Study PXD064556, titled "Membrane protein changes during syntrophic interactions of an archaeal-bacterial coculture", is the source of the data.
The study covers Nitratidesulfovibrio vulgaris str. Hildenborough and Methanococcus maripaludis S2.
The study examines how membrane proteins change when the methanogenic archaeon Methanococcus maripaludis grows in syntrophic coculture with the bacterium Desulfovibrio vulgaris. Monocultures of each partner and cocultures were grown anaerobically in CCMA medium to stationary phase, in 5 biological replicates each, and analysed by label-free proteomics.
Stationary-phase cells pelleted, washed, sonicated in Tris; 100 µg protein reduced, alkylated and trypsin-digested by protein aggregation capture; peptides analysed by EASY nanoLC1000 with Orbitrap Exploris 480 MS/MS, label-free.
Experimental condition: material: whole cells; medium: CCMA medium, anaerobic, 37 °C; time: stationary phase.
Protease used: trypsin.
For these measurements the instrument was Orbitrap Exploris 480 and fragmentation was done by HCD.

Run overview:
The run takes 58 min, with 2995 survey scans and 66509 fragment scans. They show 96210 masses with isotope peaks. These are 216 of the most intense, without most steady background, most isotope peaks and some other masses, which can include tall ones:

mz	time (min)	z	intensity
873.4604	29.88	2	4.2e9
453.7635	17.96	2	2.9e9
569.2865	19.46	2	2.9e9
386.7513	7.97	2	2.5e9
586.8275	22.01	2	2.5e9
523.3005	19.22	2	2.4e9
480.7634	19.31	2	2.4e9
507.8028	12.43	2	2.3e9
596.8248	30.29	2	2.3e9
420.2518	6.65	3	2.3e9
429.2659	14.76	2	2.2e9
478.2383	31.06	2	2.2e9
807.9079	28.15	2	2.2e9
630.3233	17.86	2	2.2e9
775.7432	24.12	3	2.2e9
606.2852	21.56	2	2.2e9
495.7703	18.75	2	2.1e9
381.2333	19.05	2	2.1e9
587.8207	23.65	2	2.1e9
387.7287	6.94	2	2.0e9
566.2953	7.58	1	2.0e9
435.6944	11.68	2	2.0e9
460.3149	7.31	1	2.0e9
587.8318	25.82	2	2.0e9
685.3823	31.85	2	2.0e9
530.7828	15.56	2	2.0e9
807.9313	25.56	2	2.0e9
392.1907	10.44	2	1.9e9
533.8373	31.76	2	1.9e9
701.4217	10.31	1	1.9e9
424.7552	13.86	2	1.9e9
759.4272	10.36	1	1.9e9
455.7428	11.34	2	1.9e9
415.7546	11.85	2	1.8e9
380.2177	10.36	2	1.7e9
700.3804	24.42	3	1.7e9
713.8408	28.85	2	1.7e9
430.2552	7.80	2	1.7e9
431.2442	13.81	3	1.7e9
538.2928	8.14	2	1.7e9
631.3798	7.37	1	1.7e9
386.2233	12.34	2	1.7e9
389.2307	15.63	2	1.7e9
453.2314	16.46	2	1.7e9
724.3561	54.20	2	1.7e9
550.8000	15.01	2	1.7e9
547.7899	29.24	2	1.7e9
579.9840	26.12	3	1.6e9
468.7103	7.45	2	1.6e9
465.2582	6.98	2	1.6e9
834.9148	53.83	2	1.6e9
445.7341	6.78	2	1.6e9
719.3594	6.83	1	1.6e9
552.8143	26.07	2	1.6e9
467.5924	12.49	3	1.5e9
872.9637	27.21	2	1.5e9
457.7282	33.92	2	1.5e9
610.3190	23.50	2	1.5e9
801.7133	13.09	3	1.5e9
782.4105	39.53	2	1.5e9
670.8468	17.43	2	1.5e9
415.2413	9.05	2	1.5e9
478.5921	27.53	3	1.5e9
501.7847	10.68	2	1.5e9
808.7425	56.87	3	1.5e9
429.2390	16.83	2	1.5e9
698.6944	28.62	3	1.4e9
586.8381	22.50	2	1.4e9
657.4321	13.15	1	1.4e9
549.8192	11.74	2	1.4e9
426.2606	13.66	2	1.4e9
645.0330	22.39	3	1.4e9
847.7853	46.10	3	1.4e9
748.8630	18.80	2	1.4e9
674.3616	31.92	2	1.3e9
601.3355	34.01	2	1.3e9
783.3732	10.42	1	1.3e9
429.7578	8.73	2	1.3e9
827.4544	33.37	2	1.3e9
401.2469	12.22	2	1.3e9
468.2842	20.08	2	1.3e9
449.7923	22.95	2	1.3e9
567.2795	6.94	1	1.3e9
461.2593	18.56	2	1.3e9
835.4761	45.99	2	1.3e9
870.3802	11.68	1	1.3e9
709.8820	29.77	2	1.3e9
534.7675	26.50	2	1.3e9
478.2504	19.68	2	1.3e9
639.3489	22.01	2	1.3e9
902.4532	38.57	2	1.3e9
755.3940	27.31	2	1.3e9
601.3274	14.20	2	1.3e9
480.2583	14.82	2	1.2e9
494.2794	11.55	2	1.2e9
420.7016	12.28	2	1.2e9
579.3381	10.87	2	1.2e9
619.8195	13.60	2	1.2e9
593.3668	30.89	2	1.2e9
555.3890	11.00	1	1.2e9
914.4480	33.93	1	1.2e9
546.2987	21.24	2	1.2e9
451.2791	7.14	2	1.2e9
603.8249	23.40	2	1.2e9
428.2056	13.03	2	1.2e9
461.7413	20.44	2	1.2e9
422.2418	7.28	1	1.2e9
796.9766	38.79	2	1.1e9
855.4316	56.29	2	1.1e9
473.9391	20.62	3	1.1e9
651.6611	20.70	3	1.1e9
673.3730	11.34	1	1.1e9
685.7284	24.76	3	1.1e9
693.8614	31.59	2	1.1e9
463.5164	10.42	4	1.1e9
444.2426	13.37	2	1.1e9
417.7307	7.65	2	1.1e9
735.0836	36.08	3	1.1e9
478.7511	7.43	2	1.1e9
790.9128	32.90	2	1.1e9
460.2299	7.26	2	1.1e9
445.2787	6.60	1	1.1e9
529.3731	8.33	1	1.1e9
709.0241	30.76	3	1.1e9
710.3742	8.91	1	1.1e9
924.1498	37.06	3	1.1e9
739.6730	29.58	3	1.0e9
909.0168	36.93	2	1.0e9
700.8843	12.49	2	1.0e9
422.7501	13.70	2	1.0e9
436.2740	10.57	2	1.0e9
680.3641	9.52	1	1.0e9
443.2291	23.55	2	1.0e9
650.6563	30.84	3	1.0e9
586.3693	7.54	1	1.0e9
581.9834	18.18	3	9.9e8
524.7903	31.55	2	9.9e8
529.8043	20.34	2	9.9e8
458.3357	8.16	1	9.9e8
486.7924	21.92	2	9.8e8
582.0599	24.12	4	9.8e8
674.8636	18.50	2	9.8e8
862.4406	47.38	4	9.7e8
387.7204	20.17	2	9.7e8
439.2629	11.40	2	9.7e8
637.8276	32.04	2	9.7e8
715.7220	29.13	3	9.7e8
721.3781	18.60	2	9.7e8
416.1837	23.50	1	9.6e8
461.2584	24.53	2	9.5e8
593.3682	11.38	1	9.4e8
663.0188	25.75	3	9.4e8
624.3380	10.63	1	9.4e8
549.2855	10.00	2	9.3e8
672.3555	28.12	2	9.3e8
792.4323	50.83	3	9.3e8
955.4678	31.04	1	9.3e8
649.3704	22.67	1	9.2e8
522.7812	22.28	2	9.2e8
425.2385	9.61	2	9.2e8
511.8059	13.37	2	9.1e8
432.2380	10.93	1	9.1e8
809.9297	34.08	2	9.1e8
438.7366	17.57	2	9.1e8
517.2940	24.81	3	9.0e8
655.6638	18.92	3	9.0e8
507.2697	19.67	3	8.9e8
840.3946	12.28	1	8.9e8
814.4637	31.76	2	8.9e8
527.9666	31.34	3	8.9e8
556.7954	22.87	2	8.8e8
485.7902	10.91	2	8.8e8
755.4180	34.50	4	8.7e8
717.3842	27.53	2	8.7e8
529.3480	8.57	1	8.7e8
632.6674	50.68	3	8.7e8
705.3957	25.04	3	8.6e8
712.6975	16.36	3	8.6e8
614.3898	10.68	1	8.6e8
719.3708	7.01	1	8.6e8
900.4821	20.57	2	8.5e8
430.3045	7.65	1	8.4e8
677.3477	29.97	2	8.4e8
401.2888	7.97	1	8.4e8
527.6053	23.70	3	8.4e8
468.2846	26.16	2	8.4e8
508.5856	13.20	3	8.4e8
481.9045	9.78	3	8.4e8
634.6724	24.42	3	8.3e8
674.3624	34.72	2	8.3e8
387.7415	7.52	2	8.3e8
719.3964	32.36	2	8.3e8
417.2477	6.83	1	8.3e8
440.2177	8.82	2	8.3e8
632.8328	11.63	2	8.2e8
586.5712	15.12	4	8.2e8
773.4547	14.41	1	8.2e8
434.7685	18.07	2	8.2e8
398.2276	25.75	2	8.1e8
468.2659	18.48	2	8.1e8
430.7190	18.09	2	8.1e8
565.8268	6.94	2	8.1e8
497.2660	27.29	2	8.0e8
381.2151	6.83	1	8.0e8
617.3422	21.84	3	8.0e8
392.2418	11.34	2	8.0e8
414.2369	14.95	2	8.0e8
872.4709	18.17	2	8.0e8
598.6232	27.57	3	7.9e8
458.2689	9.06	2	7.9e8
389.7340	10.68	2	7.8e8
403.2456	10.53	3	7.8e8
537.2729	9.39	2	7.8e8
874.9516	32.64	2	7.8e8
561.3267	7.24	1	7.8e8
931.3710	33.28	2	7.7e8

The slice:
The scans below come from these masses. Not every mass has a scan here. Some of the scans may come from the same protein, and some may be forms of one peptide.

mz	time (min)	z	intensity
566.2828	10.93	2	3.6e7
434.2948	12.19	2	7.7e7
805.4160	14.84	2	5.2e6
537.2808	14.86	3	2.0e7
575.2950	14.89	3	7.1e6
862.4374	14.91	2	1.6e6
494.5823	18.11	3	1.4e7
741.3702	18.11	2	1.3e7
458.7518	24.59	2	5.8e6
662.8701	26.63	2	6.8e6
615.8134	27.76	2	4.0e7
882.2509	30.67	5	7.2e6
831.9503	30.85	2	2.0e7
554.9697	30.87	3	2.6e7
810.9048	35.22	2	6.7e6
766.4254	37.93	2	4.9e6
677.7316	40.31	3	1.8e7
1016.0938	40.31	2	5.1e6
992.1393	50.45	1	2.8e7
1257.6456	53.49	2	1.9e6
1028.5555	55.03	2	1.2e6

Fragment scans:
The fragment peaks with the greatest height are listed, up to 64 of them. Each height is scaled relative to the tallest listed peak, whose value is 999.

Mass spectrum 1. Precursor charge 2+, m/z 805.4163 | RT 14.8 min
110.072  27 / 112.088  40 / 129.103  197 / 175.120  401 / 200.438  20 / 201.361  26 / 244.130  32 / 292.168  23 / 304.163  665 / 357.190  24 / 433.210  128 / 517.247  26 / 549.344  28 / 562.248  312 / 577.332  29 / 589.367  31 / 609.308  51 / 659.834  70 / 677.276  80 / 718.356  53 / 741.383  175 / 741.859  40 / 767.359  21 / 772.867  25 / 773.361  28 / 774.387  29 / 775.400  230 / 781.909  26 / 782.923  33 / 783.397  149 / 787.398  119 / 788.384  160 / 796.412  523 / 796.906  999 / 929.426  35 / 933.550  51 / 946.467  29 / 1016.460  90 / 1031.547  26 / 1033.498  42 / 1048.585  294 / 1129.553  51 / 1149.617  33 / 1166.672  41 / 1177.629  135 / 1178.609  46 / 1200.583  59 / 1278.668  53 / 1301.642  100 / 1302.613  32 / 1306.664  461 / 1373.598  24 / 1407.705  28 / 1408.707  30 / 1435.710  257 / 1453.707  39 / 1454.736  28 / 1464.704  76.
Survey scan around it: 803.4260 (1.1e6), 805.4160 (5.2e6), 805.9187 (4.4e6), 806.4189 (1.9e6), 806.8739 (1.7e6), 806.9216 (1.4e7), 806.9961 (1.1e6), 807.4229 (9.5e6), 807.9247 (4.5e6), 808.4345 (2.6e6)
Ranked matches:
#1 KYTALSLRDEEER 0.99
Peaks accounted for: 796.906 -> precursor-NH3^2, 304.163 -> y2, 796.412 -> precursor-H2O^2, 1306.664 -> b11, 175.120 -> y1, 562.248 -> y4, 1048.585 -> b9, 1435.710 -> b12, 1177.629 -> b10, 433.210 -> y3, 1301.642 -> y11-NH3, 1016.460 -> y8-NH3, 677.276 -> y5, 1464.704 -> y12-NH3, 659.834 -> y11^2, 1200.583 -> y10-NH3, 1278.668 -> a11, 718.356 -> b12^2, 1129.553 -> y9-NH3, 933.550 -> b8, 609.308 -> y10^2, 1033.498 -> y8, 112.088 -> R-NH3 immonium, 929.426 -> y7-NH3, 946.467 -> y7, 577.332 -> b5, 549.344 -> a5, 1031.547 -> b9-NH3, 517.247 -> y8^2, 292.168 -> b2

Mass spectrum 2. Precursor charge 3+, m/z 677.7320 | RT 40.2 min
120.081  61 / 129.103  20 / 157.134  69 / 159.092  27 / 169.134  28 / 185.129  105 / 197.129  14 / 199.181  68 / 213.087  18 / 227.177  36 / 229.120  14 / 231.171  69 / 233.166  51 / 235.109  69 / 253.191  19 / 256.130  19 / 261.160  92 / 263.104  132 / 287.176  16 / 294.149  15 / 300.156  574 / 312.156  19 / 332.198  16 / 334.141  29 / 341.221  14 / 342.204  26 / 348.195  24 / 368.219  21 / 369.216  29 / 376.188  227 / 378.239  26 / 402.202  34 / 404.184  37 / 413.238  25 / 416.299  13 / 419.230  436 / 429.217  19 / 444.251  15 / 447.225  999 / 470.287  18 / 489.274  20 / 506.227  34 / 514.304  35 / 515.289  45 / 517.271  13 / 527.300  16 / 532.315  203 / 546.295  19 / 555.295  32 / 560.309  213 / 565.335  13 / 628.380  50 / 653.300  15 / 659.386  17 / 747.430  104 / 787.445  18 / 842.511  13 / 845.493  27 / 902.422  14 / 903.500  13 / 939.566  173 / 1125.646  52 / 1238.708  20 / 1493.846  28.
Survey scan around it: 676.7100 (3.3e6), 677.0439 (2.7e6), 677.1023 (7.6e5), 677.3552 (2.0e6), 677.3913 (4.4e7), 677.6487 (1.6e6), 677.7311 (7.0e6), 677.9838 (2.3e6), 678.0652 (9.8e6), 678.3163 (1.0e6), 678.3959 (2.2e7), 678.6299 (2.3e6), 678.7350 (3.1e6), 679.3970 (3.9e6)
Ranked matches:
#1 ILDPVPSALWPTIPDKLR 0.99
Peaks accounted for: 939.566 -> y8, 747.430 -> y13^2, 199.181 -> a2, 1125.646 -> y9, 628.380 -> y5, 227.177 -> b2, 514.304 -> y4-NH3, 1493.846 -> y13, 159.092 -> W immonium, 845.493 -> y15^2, 342.204 -> b3, 470.287 -> y8^2, 416.299 -> y3, 842.511 -> y7

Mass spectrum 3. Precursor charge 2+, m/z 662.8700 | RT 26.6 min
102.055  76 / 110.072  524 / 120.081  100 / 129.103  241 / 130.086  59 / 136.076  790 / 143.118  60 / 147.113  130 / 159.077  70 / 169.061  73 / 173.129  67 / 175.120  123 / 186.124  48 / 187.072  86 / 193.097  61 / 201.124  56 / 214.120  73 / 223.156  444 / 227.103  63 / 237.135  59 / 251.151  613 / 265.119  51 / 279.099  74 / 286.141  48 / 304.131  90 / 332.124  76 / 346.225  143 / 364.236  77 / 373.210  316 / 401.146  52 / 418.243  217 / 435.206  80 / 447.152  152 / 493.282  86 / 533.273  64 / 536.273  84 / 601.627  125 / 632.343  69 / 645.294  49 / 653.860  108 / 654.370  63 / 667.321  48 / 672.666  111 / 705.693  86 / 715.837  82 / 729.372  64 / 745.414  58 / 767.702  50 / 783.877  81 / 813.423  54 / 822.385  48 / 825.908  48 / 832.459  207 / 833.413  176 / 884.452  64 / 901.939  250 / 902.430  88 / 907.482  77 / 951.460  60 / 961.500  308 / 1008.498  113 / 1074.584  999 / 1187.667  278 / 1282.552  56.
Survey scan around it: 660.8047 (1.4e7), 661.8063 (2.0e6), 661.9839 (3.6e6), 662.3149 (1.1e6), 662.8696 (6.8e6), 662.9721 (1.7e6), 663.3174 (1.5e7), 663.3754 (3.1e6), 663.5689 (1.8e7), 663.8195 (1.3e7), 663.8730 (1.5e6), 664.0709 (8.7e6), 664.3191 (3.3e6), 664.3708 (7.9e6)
Ranked matches:
#1 HLLESLVDSGVR 0.99
Peaks accounted for: 1074.584 -> y10, 251.151 -> b2, 110.072 -> H immonium, 223.156 -> a2, 373.210 -> y7^2, 961.500 -> y9, 1187.667 -> y11, 418.243 -> y4, 832.459 -> y8, 346.225 -> b3-H2O, 175.120 -> y1, 653.860 -> precursor-H2O^2, 493.282 -> b4, 364.236 -> b3, 907.482 -> b8, 102.055 -> E immonium, 632.343 -> y6, 173.129 -> internal SL-CO, 533.273 -> y5, 745.414 -> y7, 201.124 -> internal SL

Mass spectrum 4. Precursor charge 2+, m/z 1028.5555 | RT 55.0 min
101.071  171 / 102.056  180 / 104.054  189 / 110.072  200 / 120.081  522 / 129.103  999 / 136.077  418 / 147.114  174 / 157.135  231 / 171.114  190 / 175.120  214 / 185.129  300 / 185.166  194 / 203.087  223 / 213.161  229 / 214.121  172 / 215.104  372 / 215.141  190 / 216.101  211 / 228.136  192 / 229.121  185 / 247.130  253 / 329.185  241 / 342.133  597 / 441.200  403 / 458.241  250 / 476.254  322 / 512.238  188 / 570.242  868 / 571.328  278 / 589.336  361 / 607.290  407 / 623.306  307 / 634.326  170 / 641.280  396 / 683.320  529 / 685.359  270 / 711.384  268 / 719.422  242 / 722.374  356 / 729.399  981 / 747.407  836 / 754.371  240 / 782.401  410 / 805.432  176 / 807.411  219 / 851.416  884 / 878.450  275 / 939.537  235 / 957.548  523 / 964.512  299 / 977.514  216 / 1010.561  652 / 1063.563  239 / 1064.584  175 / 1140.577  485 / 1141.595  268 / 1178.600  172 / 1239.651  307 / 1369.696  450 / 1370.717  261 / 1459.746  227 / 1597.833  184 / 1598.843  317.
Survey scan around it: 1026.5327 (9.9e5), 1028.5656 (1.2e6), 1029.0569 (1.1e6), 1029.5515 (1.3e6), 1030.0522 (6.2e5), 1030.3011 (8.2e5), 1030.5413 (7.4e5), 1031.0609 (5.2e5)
Ranked matches:
#1 TGGLFLGTPIAPDEVELVDL 0.90
Peaks accounted for: 729.399 -> b8-H2O, 570.242 -> internal PDEVE, 747.407 -> b8, 1010.561 -> b11-H2O, 342.133 -> internal PDE, 957.548 -> b10, 120.081 -> F immonium, 1369.696 -> b14, 441.200 -> internal PDEV, 589.336 -> b6, 476.254 -> b5, 1598.843 -> b16 M+1, 623.306 -> internal PIAPDE, 571.328 -> b6-H2O, 247.130 -> y2, 458.241 -> b5-H2O, 329.185 -> b4, 939.537 -> b10-H2O, 216.101 -> b3, 228.136 -> internal GGL, 229.121 -> y2-H2O, 1597.833 -> b16, 102.056 -> E immonium

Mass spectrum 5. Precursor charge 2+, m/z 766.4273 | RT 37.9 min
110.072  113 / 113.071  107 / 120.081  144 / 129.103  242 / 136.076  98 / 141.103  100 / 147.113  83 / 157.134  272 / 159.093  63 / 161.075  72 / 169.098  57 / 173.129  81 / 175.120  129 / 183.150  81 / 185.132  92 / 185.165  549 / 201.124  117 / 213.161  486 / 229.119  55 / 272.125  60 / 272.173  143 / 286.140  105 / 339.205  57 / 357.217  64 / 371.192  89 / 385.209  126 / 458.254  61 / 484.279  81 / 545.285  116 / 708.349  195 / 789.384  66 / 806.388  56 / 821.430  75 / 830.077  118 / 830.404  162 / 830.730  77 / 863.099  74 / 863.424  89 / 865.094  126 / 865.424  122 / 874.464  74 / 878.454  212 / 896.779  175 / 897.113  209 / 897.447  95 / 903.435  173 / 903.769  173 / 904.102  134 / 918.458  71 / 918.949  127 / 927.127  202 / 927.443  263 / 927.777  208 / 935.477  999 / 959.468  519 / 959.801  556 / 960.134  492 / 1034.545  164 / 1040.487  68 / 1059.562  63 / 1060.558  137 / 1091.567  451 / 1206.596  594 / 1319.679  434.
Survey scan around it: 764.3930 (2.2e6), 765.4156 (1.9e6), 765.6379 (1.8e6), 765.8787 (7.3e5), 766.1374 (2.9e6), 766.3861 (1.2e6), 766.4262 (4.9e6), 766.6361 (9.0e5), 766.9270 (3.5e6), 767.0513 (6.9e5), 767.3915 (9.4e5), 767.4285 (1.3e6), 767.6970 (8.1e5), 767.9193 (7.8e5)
Ranked matches:
#1 VIIDGVGGLYSWPR 0.90
Peaks accounted for: 935.477 -> y8, 1206.596 -> y11, 185.165 -> a2, 213.161 -> b2, 1091.567 -> y10, 1319.679 -> y12, 878.454 -> y7, 708.349 -> y5, 1034.545 -> y9, 272.173 -> y2, 175.120 -> y1, 385.209 -> internal IDGV, 201.124 -> internal ID-CO, 545.285 -> y4, 286.140 -> internal IDG, 136.076 -> Y immonium, 821.430 -> y6, 918.458 -> y8-NH3, 159.093 -> W immonium, 458.254 -> y3, 272.125 -> internal DGV, 229.119 -> internal ID

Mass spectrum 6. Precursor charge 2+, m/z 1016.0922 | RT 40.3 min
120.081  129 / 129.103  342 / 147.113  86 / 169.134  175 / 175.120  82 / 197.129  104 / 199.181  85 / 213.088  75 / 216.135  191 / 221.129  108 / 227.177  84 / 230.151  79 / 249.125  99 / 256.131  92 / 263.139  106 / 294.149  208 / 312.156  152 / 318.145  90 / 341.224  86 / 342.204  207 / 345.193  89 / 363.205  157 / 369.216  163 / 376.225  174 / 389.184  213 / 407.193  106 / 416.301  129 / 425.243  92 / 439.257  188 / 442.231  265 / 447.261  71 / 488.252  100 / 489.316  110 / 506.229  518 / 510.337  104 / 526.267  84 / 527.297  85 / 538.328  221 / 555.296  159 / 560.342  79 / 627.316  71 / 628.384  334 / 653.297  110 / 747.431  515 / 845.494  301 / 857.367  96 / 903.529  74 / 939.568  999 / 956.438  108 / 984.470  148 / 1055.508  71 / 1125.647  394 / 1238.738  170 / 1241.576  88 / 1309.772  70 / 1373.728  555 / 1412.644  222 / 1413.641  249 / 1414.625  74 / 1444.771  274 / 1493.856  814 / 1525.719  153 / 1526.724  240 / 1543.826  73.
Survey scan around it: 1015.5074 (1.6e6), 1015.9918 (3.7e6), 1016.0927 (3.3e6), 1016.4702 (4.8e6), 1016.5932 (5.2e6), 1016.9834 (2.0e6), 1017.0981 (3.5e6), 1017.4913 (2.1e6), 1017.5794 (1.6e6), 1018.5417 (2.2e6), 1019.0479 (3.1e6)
Same neutral mass as scan 2, at another charge and at about the same time. The peaks in common include that scan's b3, y3, y5, y8, y9, y13, y13^2 and y15^2.
Ranked matches:
#1 ILDPVPSALWPTIPDKLR 0.99
Peaks accounted for: 939.568 -> y8, 1493.856 -> y13, 747.431 -> y13^2, 1125.647 -> y9, 628.384 -> y5, 845.494 -> y15^2, 538.328 -> b5, 342.204 -> b3, 439.257 -> b4, 1238.738 -> y10, 369.216 -> internal PSAL, 555.296 -> internal PSALW, 312.156 -> internal DPV, 416.301 -> y3, 256.131 -> internal PSA, 425.243 -> internal LDPV, 199.181 -> a2, 227.177 -> b2, 175.120 -> y1, 1309.772 -> y11
Apparently also in the isolation window: TFSAVLGNGEVVDDFDFAK/2 at m/z 1015.99, with 147.113 -> y1, 249.125 -> b2, 407.193 -> b4, 627.316 -> y5, 857.367 -> y7, 956.438 -> y8, 1055.508 -> y9, 1241.576 -> y11, 1412.644 -> y13, 1525.719 -> y14

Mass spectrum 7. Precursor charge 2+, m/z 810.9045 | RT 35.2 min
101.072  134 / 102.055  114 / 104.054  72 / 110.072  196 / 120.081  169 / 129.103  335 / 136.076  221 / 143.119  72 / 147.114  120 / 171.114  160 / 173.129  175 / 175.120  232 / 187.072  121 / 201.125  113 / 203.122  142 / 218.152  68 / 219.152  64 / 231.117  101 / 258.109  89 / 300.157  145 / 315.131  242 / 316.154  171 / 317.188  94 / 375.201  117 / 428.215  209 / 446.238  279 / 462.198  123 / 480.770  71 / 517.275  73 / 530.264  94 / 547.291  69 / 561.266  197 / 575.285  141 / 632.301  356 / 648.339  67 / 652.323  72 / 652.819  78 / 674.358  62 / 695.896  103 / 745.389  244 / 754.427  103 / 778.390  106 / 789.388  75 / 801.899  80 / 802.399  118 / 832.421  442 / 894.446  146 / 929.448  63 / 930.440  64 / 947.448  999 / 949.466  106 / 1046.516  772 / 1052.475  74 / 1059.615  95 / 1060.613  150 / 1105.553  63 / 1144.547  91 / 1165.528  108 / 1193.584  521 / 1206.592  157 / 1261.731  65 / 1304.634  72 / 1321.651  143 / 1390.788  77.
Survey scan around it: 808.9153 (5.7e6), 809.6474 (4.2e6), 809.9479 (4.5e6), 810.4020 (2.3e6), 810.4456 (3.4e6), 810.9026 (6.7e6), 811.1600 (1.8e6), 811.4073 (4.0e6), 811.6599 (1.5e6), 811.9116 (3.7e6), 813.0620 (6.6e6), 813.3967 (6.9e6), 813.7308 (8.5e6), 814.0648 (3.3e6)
Ranked matches:
#1 IGEQFVDSLADAAER 0.99
Peaks accounted for: 947.448 -> y9, 1046.516 -> y10, 1193.584 -> y11, 832.421 -> y8, 632.301 -> y6, 446.238 -> y4, 745.389 -> y7, 315.131 -> internal GEQ, 175.120 -> y1, 428.215 -> b4, 561.266 -> y5, 173.129 -> internal SL-CO, 316.154 -> internal DSL, 120.081 -> F immonium, 171.114 -> b2, 300.157 -> b3, 1321.651 -> y12, 575.285 -> b5, 101.072 -> Q immonium, 462.198 -> internal GEQF, 187.072 -> internal GE, 802.399 -> precursor-H2O^2 M+1, 375.201 -> y3, 102.055 -> E immonium, 201.125 -> internal SL, 258.109 -> internal EQ, 801.899 -> precursor-H2O^2, 652.819 -> y12-NH3^2, 789.388 -> b7, 143.119 -> a2, 652.323 -> y12-H2O^2, 547.291 -> a5, 674.358 -> b6

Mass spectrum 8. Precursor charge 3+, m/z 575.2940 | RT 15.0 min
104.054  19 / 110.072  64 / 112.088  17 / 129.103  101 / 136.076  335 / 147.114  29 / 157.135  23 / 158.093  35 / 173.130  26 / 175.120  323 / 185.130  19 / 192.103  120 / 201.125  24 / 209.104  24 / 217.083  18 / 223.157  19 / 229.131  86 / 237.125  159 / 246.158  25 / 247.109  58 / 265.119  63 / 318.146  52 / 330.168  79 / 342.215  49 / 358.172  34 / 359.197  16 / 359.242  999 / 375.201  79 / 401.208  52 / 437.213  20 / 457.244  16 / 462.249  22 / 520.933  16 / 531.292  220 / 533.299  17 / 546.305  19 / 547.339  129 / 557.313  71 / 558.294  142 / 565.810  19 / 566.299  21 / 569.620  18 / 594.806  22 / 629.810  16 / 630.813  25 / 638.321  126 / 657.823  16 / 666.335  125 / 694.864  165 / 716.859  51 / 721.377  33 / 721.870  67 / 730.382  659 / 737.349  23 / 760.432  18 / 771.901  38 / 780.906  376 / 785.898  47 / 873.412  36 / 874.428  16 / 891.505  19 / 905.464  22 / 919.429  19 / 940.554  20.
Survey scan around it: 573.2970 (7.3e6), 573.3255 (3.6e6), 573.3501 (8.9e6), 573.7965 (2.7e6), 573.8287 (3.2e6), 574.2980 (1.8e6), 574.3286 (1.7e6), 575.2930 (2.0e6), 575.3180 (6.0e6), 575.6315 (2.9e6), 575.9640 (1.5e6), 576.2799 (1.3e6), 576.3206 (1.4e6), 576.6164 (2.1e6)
Ranked matches:
#1 YTALSLRDEEERNK 0.99
Peaks accounted for: 730.382 -> y12^2, 780.906 -> y13^2, 136.076 -> Y immonium, 694.864 -> y11^2, 237.125 -> a2, 638.321 -> y10^2, 129.103 -> y1-H2O, 721.870 -> y12-NH3^2, 265.119 -> b2, 247.109 -> b2-H2O, 318.146 -> b3-H2O, 771.901 -> y13-H2O^2, 721.377 -> y12-H2O^2, 147.114 -> y1, 173.130 -> internal LS-CO, 201.125 -> internal LS, 157.135 -> internal AL-CO, 594.806 -> y9^2, 185.130 -> internal AL, 546.305 -> y4, 569.620 -> precursor-NH3^3, 112.088 -> R-NH3 immonium, 629.810 -> y10-NH3^2

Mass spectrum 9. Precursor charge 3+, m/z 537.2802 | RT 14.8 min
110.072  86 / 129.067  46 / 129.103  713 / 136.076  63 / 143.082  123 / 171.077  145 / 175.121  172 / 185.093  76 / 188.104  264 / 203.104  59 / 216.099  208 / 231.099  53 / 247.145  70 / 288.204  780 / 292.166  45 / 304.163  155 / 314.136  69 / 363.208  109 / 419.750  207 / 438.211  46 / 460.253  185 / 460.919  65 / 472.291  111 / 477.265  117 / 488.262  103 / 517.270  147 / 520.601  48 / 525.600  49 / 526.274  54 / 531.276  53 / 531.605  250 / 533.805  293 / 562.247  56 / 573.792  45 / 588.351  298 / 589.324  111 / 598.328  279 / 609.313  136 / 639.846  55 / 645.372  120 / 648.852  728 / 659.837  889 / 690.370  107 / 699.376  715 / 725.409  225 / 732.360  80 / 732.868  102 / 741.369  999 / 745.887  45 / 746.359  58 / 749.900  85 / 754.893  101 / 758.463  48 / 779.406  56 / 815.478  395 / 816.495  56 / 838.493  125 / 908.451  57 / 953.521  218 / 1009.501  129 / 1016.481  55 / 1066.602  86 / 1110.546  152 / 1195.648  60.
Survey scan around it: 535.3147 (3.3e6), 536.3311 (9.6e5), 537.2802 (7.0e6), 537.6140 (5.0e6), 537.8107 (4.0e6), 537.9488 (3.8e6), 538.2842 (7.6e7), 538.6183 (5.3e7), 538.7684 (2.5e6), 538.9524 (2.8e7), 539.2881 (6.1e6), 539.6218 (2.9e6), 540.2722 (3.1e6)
Same neutral mass as scan 1, at another charge and at about the same time. Shared peaks include scan 1's b2, y1, y2, y4, y10^2 and y11^2.
Ranked matches:
#1 KYTALSLRDEEER 0.99
Peaks accounted for: 741.369 -> y12^2, 659.837 -> y11^2, 188.104 -> b3-H2O^2, 531.605 -> precursor-NH3^3, 175.121 -> y1, 304.163 -> y2, 609.313 -> y10^2, 589.324 -> b10^2, 732.868 -> y12-H2O^2 M+1, 732.360 -> y12-H2O^2, 136.076 -> Y immonium, 562.247 -> y4, 1016.481 -> y8-NH3, 531.276 -> precursor-H2O^3, 573.792 -> y9^2, 292.166 -> b2

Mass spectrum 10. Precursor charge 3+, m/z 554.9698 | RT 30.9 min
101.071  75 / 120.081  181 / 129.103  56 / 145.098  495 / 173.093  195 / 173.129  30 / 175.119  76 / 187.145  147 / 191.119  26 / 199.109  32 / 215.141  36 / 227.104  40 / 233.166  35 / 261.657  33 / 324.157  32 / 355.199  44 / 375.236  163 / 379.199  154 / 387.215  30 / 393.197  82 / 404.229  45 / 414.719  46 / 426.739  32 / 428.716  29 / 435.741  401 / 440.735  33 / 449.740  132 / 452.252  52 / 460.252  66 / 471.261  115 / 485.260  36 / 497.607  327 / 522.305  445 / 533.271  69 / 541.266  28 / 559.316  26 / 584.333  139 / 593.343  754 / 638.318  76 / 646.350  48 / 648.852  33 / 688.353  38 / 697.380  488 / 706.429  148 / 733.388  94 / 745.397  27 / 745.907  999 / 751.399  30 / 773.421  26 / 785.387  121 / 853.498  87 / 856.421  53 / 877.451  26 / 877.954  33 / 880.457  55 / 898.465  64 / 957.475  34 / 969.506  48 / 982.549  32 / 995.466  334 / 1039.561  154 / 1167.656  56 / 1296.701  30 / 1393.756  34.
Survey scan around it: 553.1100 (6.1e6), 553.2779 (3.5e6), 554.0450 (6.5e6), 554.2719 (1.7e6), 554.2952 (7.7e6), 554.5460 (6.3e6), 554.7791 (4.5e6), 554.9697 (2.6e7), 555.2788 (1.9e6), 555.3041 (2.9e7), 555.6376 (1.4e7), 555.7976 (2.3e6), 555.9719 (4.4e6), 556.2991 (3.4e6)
Ranked matches:
#1 TAPPEKGEFLAFSLR 0.99
Peaks accounted for: 745.907 -> y13^2, 593.343 -> y5, 145.098 -> a2, 697.380 -> y12^2, 522.305 -> y4, 497.607 -> y13^3, 173.093 -> b2, 120.081 -> F immonium, 375.236 -> y3, 1039.561 -> y9, 706.429 -> y6, 584.333 -> y10^2, 853.498 -> y7, 175.119 -> y1, 638.318 -> internal PPEKGE, 1167.656 -> y10, 452.252 -> internal PPEK, 355.199 -> internal PEK, 227.104 -> internal PE, 688.353 -> b13^2, 1393.756 -> y12, 957.475 -> b9, 648.852 -> y11^2, 261.657 -> y4^2, 982.549 -> y8, 199.109 -> internal PE-CO, 324.157 -> internal PPE, 1296.701 -> y11, 541.266 -> internal PEKGE

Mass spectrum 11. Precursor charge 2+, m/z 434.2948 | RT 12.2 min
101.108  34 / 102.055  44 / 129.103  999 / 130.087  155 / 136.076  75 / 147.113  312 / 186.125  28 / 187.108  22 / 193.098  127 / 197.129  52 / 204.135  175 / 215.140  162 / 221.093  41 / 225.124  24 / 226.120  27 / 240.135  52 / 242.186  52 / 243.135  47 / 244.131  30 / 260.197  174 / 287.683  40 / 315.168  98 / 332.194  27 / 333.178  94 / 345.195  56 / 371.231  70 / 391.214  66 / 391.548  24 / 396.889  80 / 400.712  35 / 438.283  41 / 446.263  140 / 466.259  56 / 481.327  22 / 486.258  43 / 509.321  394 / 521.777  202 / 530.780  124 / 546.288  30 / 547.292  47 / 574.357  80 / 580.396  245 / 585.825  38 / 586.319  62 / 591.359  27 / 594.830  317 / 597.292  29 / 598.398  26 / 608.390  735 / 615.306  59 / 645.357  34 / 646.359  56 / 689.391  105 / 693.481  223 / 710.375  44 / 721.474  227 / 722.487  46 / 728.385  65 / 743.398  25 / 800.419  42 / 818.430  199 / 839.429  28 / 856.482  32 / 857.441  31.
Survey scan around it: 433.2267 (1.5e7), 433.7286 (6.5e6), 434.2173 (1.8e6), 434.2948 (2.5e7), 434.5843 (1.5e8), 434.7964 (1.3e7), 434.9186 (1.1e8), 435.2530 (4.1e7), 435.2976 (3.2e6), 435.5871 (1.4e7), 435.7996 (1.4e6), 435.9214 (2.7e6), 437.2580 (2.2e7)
Ranked matches:
#1 RIPAAVIK 0.99
Peaks accounted for: 129.103 -> y1-H2O, 608.390 -> b6, 509.321 -> b5, 147.113 -> y1, 580.396 -> a6, 721.474 -> b7, 693.481 -> a7, 260.197 -> y2, 130.087 -> y1-NH3, 240.135 -> internal PAA, 242.186 -> y2-H2O, 438.283 -> b4, 101.108 -> K immonium, 591.359 -> b6-NH3, 598.398 -> y6, 481.327 -> a5

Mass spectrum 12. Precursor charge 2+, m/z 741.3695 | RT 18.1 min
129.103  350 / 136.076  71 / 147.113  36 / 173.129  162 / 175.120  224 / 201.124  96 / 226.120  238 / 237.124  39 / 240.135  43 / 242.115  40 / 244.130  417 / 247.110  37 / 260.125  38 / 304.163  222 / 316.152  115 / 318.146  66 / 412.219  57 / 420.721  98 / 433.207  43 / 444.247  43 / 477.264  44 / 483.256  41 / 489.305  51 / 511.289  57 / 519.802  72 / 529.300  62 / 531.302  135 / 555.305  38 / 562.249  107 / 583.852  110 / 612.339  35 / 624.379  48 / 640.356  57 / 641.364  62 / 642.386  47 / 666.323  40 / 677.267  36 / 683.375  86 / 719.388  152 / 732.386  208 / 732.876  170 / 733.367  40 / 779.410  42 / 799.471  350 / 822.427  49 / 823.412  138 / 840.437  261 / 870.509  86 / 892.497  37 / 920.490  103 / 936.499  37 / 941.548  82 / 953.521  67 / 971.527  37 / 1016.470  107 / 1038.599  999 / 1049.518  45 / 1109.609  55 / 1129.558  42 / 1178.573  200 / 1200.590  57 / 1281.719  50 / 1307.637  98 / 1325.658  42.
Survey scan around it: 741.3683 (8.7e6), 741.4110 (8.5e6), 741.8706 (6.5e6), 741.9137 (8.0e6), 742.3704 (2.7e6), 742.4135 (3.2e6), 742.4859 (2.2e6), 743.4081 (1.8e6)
Compared with scan 1, this peptide measures about 128.09 Da lighter. Shared peaks include that scan's y1, y2, y3 and y4. Shifted by that mass: scan 1's b9 to 920.490 (b8 here), b10 to 1049.518 (b9 here), b11 to 1178.573 (b10 here).
Ranked matches:
#1 YTALSLRDEEER 0.90
Peaks accounted for: 175.120 -> y1, 304.163 -> y2, 1178.573 -> b10, 562.249 -> y4, 1016.470 -> y8-NH3, 920.490 -> b8, 136.076 -> Y immonium, 318.146 -> b3-H2O, 1200.590 -> y10-NH3, 1049.518 -> b9, 433.207 -> y3, 1129.558 -> y9-NH3, 237.124 -> a2, 247.110 -> b2-H2O, 892.497 -> a8
Apparently also in the isolation window: TTGIGVLPPDEARR/2 at m/z 741.41, with 260.125 -> b3, 529.300 -> b6, 531.302 -> y4, 642.386 -> b7, 840.437 -> y7, 953.521 -> y8, 1109.609 -> y10

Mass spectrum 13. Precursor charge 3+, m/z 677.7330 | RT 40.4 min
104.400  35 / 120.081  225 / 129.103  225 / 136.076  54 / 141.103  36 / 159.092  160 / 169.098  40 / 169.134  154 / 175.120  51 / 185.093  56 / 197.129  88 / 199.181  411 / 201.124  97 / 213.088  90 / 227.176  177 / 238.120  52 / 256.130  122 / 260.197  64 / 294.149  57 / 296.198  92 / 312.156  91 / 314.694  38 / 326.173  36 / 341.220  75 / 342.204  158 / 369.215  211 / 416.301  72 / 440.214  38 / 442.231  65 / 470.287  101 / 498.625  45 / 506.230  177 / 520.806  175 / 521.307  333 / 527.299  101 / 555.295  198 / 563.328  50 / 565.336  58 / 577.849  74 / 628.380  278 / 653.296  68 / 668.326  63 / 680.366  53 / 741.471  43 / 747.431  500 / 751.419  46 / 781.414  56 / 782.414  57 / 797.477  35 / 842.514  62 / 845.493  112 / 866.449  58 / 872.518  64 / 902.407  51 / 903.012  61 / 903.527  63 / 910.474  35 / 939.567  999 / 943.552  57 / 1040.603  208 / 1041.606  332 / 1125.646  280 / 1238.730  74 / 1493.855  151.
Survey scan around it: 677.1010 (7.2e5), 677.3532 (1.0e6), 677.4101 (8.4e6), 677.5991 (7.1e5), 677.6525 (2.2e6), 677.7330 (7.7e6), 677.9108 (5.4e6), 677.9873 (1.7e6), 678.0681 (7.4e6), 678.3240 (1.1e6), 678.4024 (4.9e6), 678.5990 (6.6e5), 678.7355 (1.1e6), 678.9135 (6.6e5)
The same precursor as scan 2 and at about the same time. The peaks in common include scan 2's y5, y7, y8, y8^2, y9, y13, y13^2 and y15^2.
Ranked matches:
#1 ILDPVPSALWPTIPDKLR 0.99
Peaks accounted for: 939.567 -> y8, 747.431 -> y13^2, 199.181 -> a2, 1125.646 -> y9, 628.380 -> y5, 369.215 -> internal PSAL, 555.295 -> internal PSALW, 227.176 -> b2, 159.092 -> W immonium, 342.204 -> b3, 169.134 -> internal PV-CO, 1493.855 -> y13, 256.130 -> internal PSA, 845.493 -> y15^2, 470.287 -> y8^2, 312.156 -> internal DPV, 213.088 -> internal DP, 197.129 -> internal PV, 1238.730 -> y10, 416.301 -> y3, 842.514 -> y7, 903.012 -> y16^2, 565.336 -> internal PVPSAL, 185.093 -> internal PS, 238.120 -> internal PSA-H2O, 175.120 -> y1, 563.328 -> y9^2, 741.471 -> y6, 314.694 -> y5^2, 326.173 -> internal LDP

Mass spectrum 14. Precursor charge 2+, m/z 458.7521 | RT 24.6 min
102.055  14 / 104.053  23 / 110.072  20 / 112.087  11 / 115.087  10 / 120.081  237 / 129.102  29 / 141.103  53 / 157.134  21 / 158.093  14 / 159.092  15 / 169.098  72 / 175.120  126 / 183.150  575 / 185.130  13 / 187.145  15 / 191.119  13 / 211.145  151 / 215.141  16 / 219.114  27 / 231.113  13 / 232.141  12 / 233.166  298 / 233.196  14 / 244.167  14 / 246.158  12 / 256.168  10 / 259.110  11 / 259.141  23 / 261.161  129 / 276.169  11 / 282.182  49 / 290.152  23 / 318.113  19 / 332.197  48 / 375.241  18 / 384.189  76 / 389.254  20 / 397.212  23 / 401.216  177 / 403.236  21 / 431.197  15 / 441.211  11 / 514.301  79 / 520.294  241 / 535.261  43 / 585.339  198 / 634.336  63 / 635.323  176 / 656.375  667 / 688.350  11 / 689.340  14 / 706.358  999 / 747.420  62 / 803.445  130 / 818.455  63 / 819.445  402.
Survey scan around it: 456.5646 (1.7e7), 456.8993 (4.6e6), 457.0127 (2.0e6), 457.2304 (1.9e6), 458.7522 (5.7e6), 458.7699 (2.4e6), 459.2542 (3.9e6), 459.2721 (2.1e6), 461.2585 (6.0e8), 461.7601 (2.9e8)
Ranked matches: no confident match
Several fragments fit a peptide of similar m/z: LFAAIPER/2 at m/z 458.77, with 175.120 -> y1, 261.161 -> b2, 332.197 -> b3, 401.216 -> y3, 403.236 -> b4, 514.301 -> y4, 585.339 -> y5, 656.375 -> y6, 803.445 -> y7

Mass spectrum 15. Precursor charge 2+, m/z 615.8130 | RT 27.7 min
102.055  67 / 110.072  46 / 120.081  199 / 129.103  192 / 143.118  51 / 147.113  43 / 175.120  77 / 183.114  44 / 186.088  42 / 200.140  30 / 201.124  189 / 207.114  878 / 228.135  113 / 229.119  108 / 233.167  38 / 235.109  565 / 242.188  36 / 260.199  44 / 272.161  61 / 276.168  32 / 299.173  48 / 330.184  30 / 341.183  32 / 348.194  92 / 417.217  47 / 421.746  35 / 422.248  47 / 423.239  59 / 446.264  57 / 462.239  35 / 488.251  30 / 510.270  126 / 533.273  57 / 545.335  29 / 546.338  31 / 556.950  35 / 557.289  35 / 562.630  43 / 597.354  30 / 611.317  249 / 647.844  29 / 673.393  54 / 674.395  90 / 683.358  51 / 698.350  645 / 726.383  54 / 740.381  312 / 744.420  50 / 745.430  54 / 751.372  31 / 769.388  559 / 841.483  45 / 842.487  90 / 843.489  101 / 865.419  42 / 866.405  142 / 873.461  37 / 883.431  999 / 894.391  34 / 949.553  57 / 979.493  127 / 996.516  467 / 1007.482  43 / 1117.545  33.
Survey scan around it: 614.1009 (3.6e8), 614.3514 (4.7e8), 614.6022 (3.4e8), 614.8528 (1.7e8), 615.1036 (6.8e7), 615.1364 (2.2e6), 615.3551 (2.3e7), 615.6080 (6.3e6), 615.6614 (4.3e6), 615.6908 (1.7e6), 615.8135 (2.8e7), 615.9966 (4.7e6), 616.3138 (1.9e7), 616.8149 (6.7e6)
Ranked matches:
#1 SFLNASTSFTR 0.99
Peaks accounted for: 883.431 -> y8, 207.114 -> a2, 698.350 -> y6, 235.109 -> b2, 769.388 -> y7, 996.516 -> y9, 611.317 -> y5, 120.081 -> F immonium, 866.405 -> y8-NH3, 979.493 -> y9-NH3, 510.270 -> y4, 228.135 -> internal LN, 348.194 -> b3, 175.120 -> y1, 423.239 -> y3, 533.273 -> b5, 299.173 -> internal LNA, 186.088 -> internal NA, 865.419 -> y8-H2O, 462.239 -> b4, 276.168 -> y2, 751.372 -> y7-H2O, 330.184 -> b3-H2O, 200.140 -> internal LN-CO

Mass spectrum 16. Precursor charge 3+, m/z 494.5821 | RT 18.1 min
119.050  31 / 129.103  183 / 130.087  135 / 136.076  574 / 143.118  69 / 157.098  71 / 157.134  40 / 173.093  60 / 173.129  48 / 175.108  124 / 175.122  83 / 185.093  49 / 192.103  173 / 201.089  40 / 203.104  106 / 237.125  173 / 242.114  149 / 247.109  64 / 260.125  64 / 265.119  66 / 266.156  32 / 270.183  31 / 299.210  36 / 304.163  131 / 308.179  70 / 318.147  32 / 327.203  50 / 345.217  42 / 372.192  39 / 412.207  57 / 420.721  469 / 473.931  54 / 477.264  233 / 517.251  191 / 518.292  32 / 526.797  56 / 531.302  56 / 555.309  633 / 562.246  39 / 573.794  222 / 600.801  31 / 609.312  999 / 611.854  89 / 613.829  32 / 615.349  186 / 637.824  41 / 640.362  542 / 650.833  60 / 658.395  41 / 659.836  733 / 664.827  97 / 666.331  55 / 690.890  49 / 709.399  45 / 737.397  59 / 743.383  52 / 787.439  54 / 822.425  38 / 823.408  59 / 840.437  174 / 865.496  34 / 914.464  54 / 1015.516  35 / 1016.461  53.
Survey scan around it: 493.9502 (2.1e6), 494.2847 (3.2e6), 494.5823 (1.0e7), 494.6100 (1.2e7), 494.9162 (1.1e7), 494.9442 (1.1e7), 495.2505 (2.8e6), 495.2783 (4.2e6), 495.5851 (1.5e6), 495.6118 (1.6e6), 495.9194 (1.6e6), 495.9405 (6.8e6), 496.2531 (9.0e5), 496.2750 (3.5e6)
The same neutral mass as scan 12, at another charge and at about the same time. Shared peaks include scan 12's y1, y2 and y4.
Ranked matches:
#1 YTALSLRDEEER 0.99
Peaks accounted for: 609.312 -> y10^2, 659.836 -> y11^2, 136.076 -> Y immonium, 573.794 -> y9^2, 517.251 -> y8^2, 237.125 -> a2, 304.163 -> y2, 175.122 -> y1, 265.119 -> b2, 247.109 -> b2-H2O, 173.093 -> internal TA, 650.833 -> y11-H2O^2, 1016.461 -> y8-NH3, 562.246 -> y4, 318.147 -> b3-H2O, 600.801 -> y10-NH3^2
Apparently also in the isolation window: TTGIGVLPPDEARR/3 at m/z 494.61, with 203.104 -> b2, 260.125 -> b3, 531.302 -> y4, 743.383 -> y6, 840.437 -> y7

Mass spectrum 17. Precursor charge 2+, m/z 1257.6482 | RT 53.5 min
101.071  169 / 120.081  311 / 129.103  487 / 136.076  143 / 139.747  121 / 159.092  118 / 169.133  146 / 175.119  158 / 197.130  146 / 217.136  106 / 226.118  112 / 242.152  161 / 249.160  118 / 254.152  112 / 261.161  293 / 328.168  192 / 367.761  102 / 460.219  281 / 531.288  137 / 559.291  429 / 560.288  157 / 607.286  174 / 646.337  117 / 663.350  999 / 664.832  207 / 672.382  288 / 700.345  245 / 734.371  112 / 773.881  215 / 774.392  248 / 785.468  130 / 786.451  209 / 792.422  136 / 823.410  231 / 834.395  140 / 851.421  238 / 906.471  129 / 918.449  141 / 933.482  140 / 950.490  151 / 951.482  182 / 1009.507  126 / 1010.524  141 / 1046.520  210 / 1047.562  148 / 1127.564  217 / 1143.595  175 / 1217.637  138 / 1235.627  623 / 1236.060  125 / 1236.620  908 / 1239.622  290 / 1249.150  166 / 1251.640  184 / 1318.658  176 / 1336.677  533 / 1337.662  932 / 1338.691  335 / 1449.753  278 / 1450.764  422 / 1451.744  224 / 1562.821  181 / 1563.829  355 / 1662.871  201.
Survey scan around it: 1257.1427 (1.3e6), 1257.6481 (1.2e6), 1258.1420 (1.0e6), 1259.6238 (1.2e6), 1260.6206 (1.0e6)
Ranked matches:
#1 LFMPFTNVLITPEAFQPNFGTK as its M+2 isotope 0.65
#2 LFMPFTN[Deamidated]VLITPEAFQPNFGTK as its M+1 isotope 0.25
The 1 Da shift has two readings: isotope or deamidation.
Peaks accounted for under the best match: 663.350 -> y6, 1236.620 -> y11 M+1, 1235.627 -> y11, 1336.677 -> y12, 129.103 -> y1-H2O, 559.291 -> internal PFTNV, 1450.764 -> y13 M+1, 1563.829 -> y14 M+1, 120.081 -> F immonium, 261.161 -> b2, 672.382 -> internal PFTNVL, 1449.753 -> y13, 774.392 -> y7-NH3, 851.421 -> b7, 1046.520 -> b9-NH3, 1562.821 -> y14, 1318.658 -> y12-H2O, 101.071 -> Q immonium, 950.490 -> b8, 834.395 -> b7-NH3, 1009.507 -> y9, 646.337 -> y6-NH3

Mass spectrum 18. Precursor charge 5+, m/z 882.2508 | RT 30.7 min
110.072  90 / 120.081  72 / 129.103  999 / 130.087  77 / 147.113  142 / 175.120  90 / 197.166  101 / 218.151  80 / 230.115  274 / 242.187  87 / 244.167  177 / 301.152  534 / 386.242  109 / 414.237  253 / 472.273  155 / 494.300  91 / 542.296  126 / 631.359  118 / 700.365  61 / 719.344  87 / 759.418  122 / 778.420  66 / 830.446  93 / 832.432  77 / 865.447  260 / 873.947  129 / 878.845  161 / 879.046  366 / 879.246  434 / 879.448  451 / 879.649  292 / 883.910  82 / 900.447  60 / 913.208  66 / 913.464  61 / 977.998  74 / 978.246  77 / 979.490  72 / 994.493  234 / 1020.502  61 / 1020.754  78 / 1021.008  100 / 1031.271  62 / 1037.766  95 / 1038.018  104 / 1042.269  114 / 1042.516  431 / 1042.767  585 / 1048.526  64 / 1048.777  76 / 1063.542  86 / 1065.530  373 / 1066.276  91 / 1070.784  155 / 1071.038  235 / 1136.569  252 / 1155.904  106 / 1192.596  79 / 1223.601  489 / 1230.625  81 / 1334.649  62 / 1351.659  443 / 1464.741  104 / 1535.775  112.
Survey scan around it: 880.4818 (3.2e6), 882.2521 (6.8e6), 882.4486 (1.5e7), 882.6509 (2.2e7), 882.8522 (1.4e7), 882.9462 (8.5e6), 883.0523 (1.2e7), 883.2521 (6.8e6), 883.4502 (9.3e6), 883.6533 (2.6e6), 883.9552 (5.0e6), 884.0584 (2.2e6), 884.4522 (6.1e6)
Ranked matches: not identified
Several fragments fit a peptide of similar m/z: TQAIQSAAESTEM[Oxidation]LLR/2 at m/z 882.95, with 175.120 -> y1, 230.115 -> b2, 301.152 -> b3, 414.237 -> b4, 542.296 -> b5, 700.365 -> b7, 865.447 -> y7, 900.447 -> b9, 994.493 -> y8, 1065.530 -> y9, 1223.601 -> y11, 1351.659 -> y12, 1464.741 -> y13, 1535.775 -> y14

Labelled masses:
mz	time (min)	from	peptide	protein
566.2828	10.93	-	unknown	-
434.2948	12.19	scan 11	RIPAAVIK	Uncharacterized protein (A0A0H3A697)
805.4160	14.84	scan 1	KYTALSLRDEEER	Uncharacterized protein (A0A0H3A697)
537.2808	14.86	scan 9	KYTALSLRDEEER	Uncharacterized protein (A0A0H3A697)
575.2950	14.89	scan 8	YTALSLRDEEERNK	Uncharacterized protein (A0A0H3A697)
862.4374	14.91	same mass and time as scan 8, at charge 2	YTALSLRDEEERNK	Uncharacterized protein (A0A0H3A697)
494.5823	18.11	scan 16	YTALSLRDEEER	Uncharacterized protein (A0A0H3A697)
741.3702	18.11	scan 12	YTALSLRDEEER	Uncharacterized protein (A0A0H3A697)
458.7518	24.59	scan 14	unknown	-
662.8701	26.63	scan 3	HLLESLVDSGVR	cls
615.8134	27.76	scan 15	SFLNASTSFTR	Uncharacterized protein (A0A0H3A697)
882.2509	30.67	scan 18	unknown	-
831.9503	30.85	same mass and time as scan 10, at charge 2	TAPPEKGEFLAFSLR	Uncharacterized protein (A0A0H3A697)
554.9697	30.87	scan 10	TAPPEKGEFLAFSLR	Uncharacterized protein (A0A0H3A697)
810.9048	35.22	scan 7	IGEQFVDSLADAAER	cls
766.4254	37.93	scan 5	VIIDGVGGLYSWPR	cls
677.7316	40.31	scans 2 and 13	ILDPVPSALWPTIPDKLR	Uncharacterized protein (A0A0H3A697)
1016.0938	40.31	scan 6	ILDPVPSALWPTIPDKLR	Uncharacterized protein (A0A0H3A697)
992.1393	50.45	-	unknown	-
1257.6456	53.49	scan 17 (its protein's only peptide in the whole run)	LFMPFTNVLITPEAFQPNFGTK as its M+2 isotope (uncertain)	Conserved hypothetical archaeal protein (Q6M0B3) (rests on one peptide)
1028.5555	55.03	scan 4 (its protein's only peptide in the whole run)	TGGLFLGTPIAPDEVELVDL	murI (rests on one peptide)

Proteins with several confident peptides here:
- Scans 1, 2, 6, 8, 9, 10, 11, 12, 13, 15 and 16: 7 peptides of Uncharacterized protein (Dvul_0781, A0A0H3A697, Nitratidesulfovibrio vulgaris). These scans cover residues 2-12, 15-32, 63-77 and 82-104 of its 204 residues.
- Scans 3, 5 and 7: 3 peptides of Cardiolipin synthase (cls, Q72EZ4, Nitratidesulfovibrio vulgaris). These scans cover residues 160-174, 180-193 and 378-389 of its 481 residues.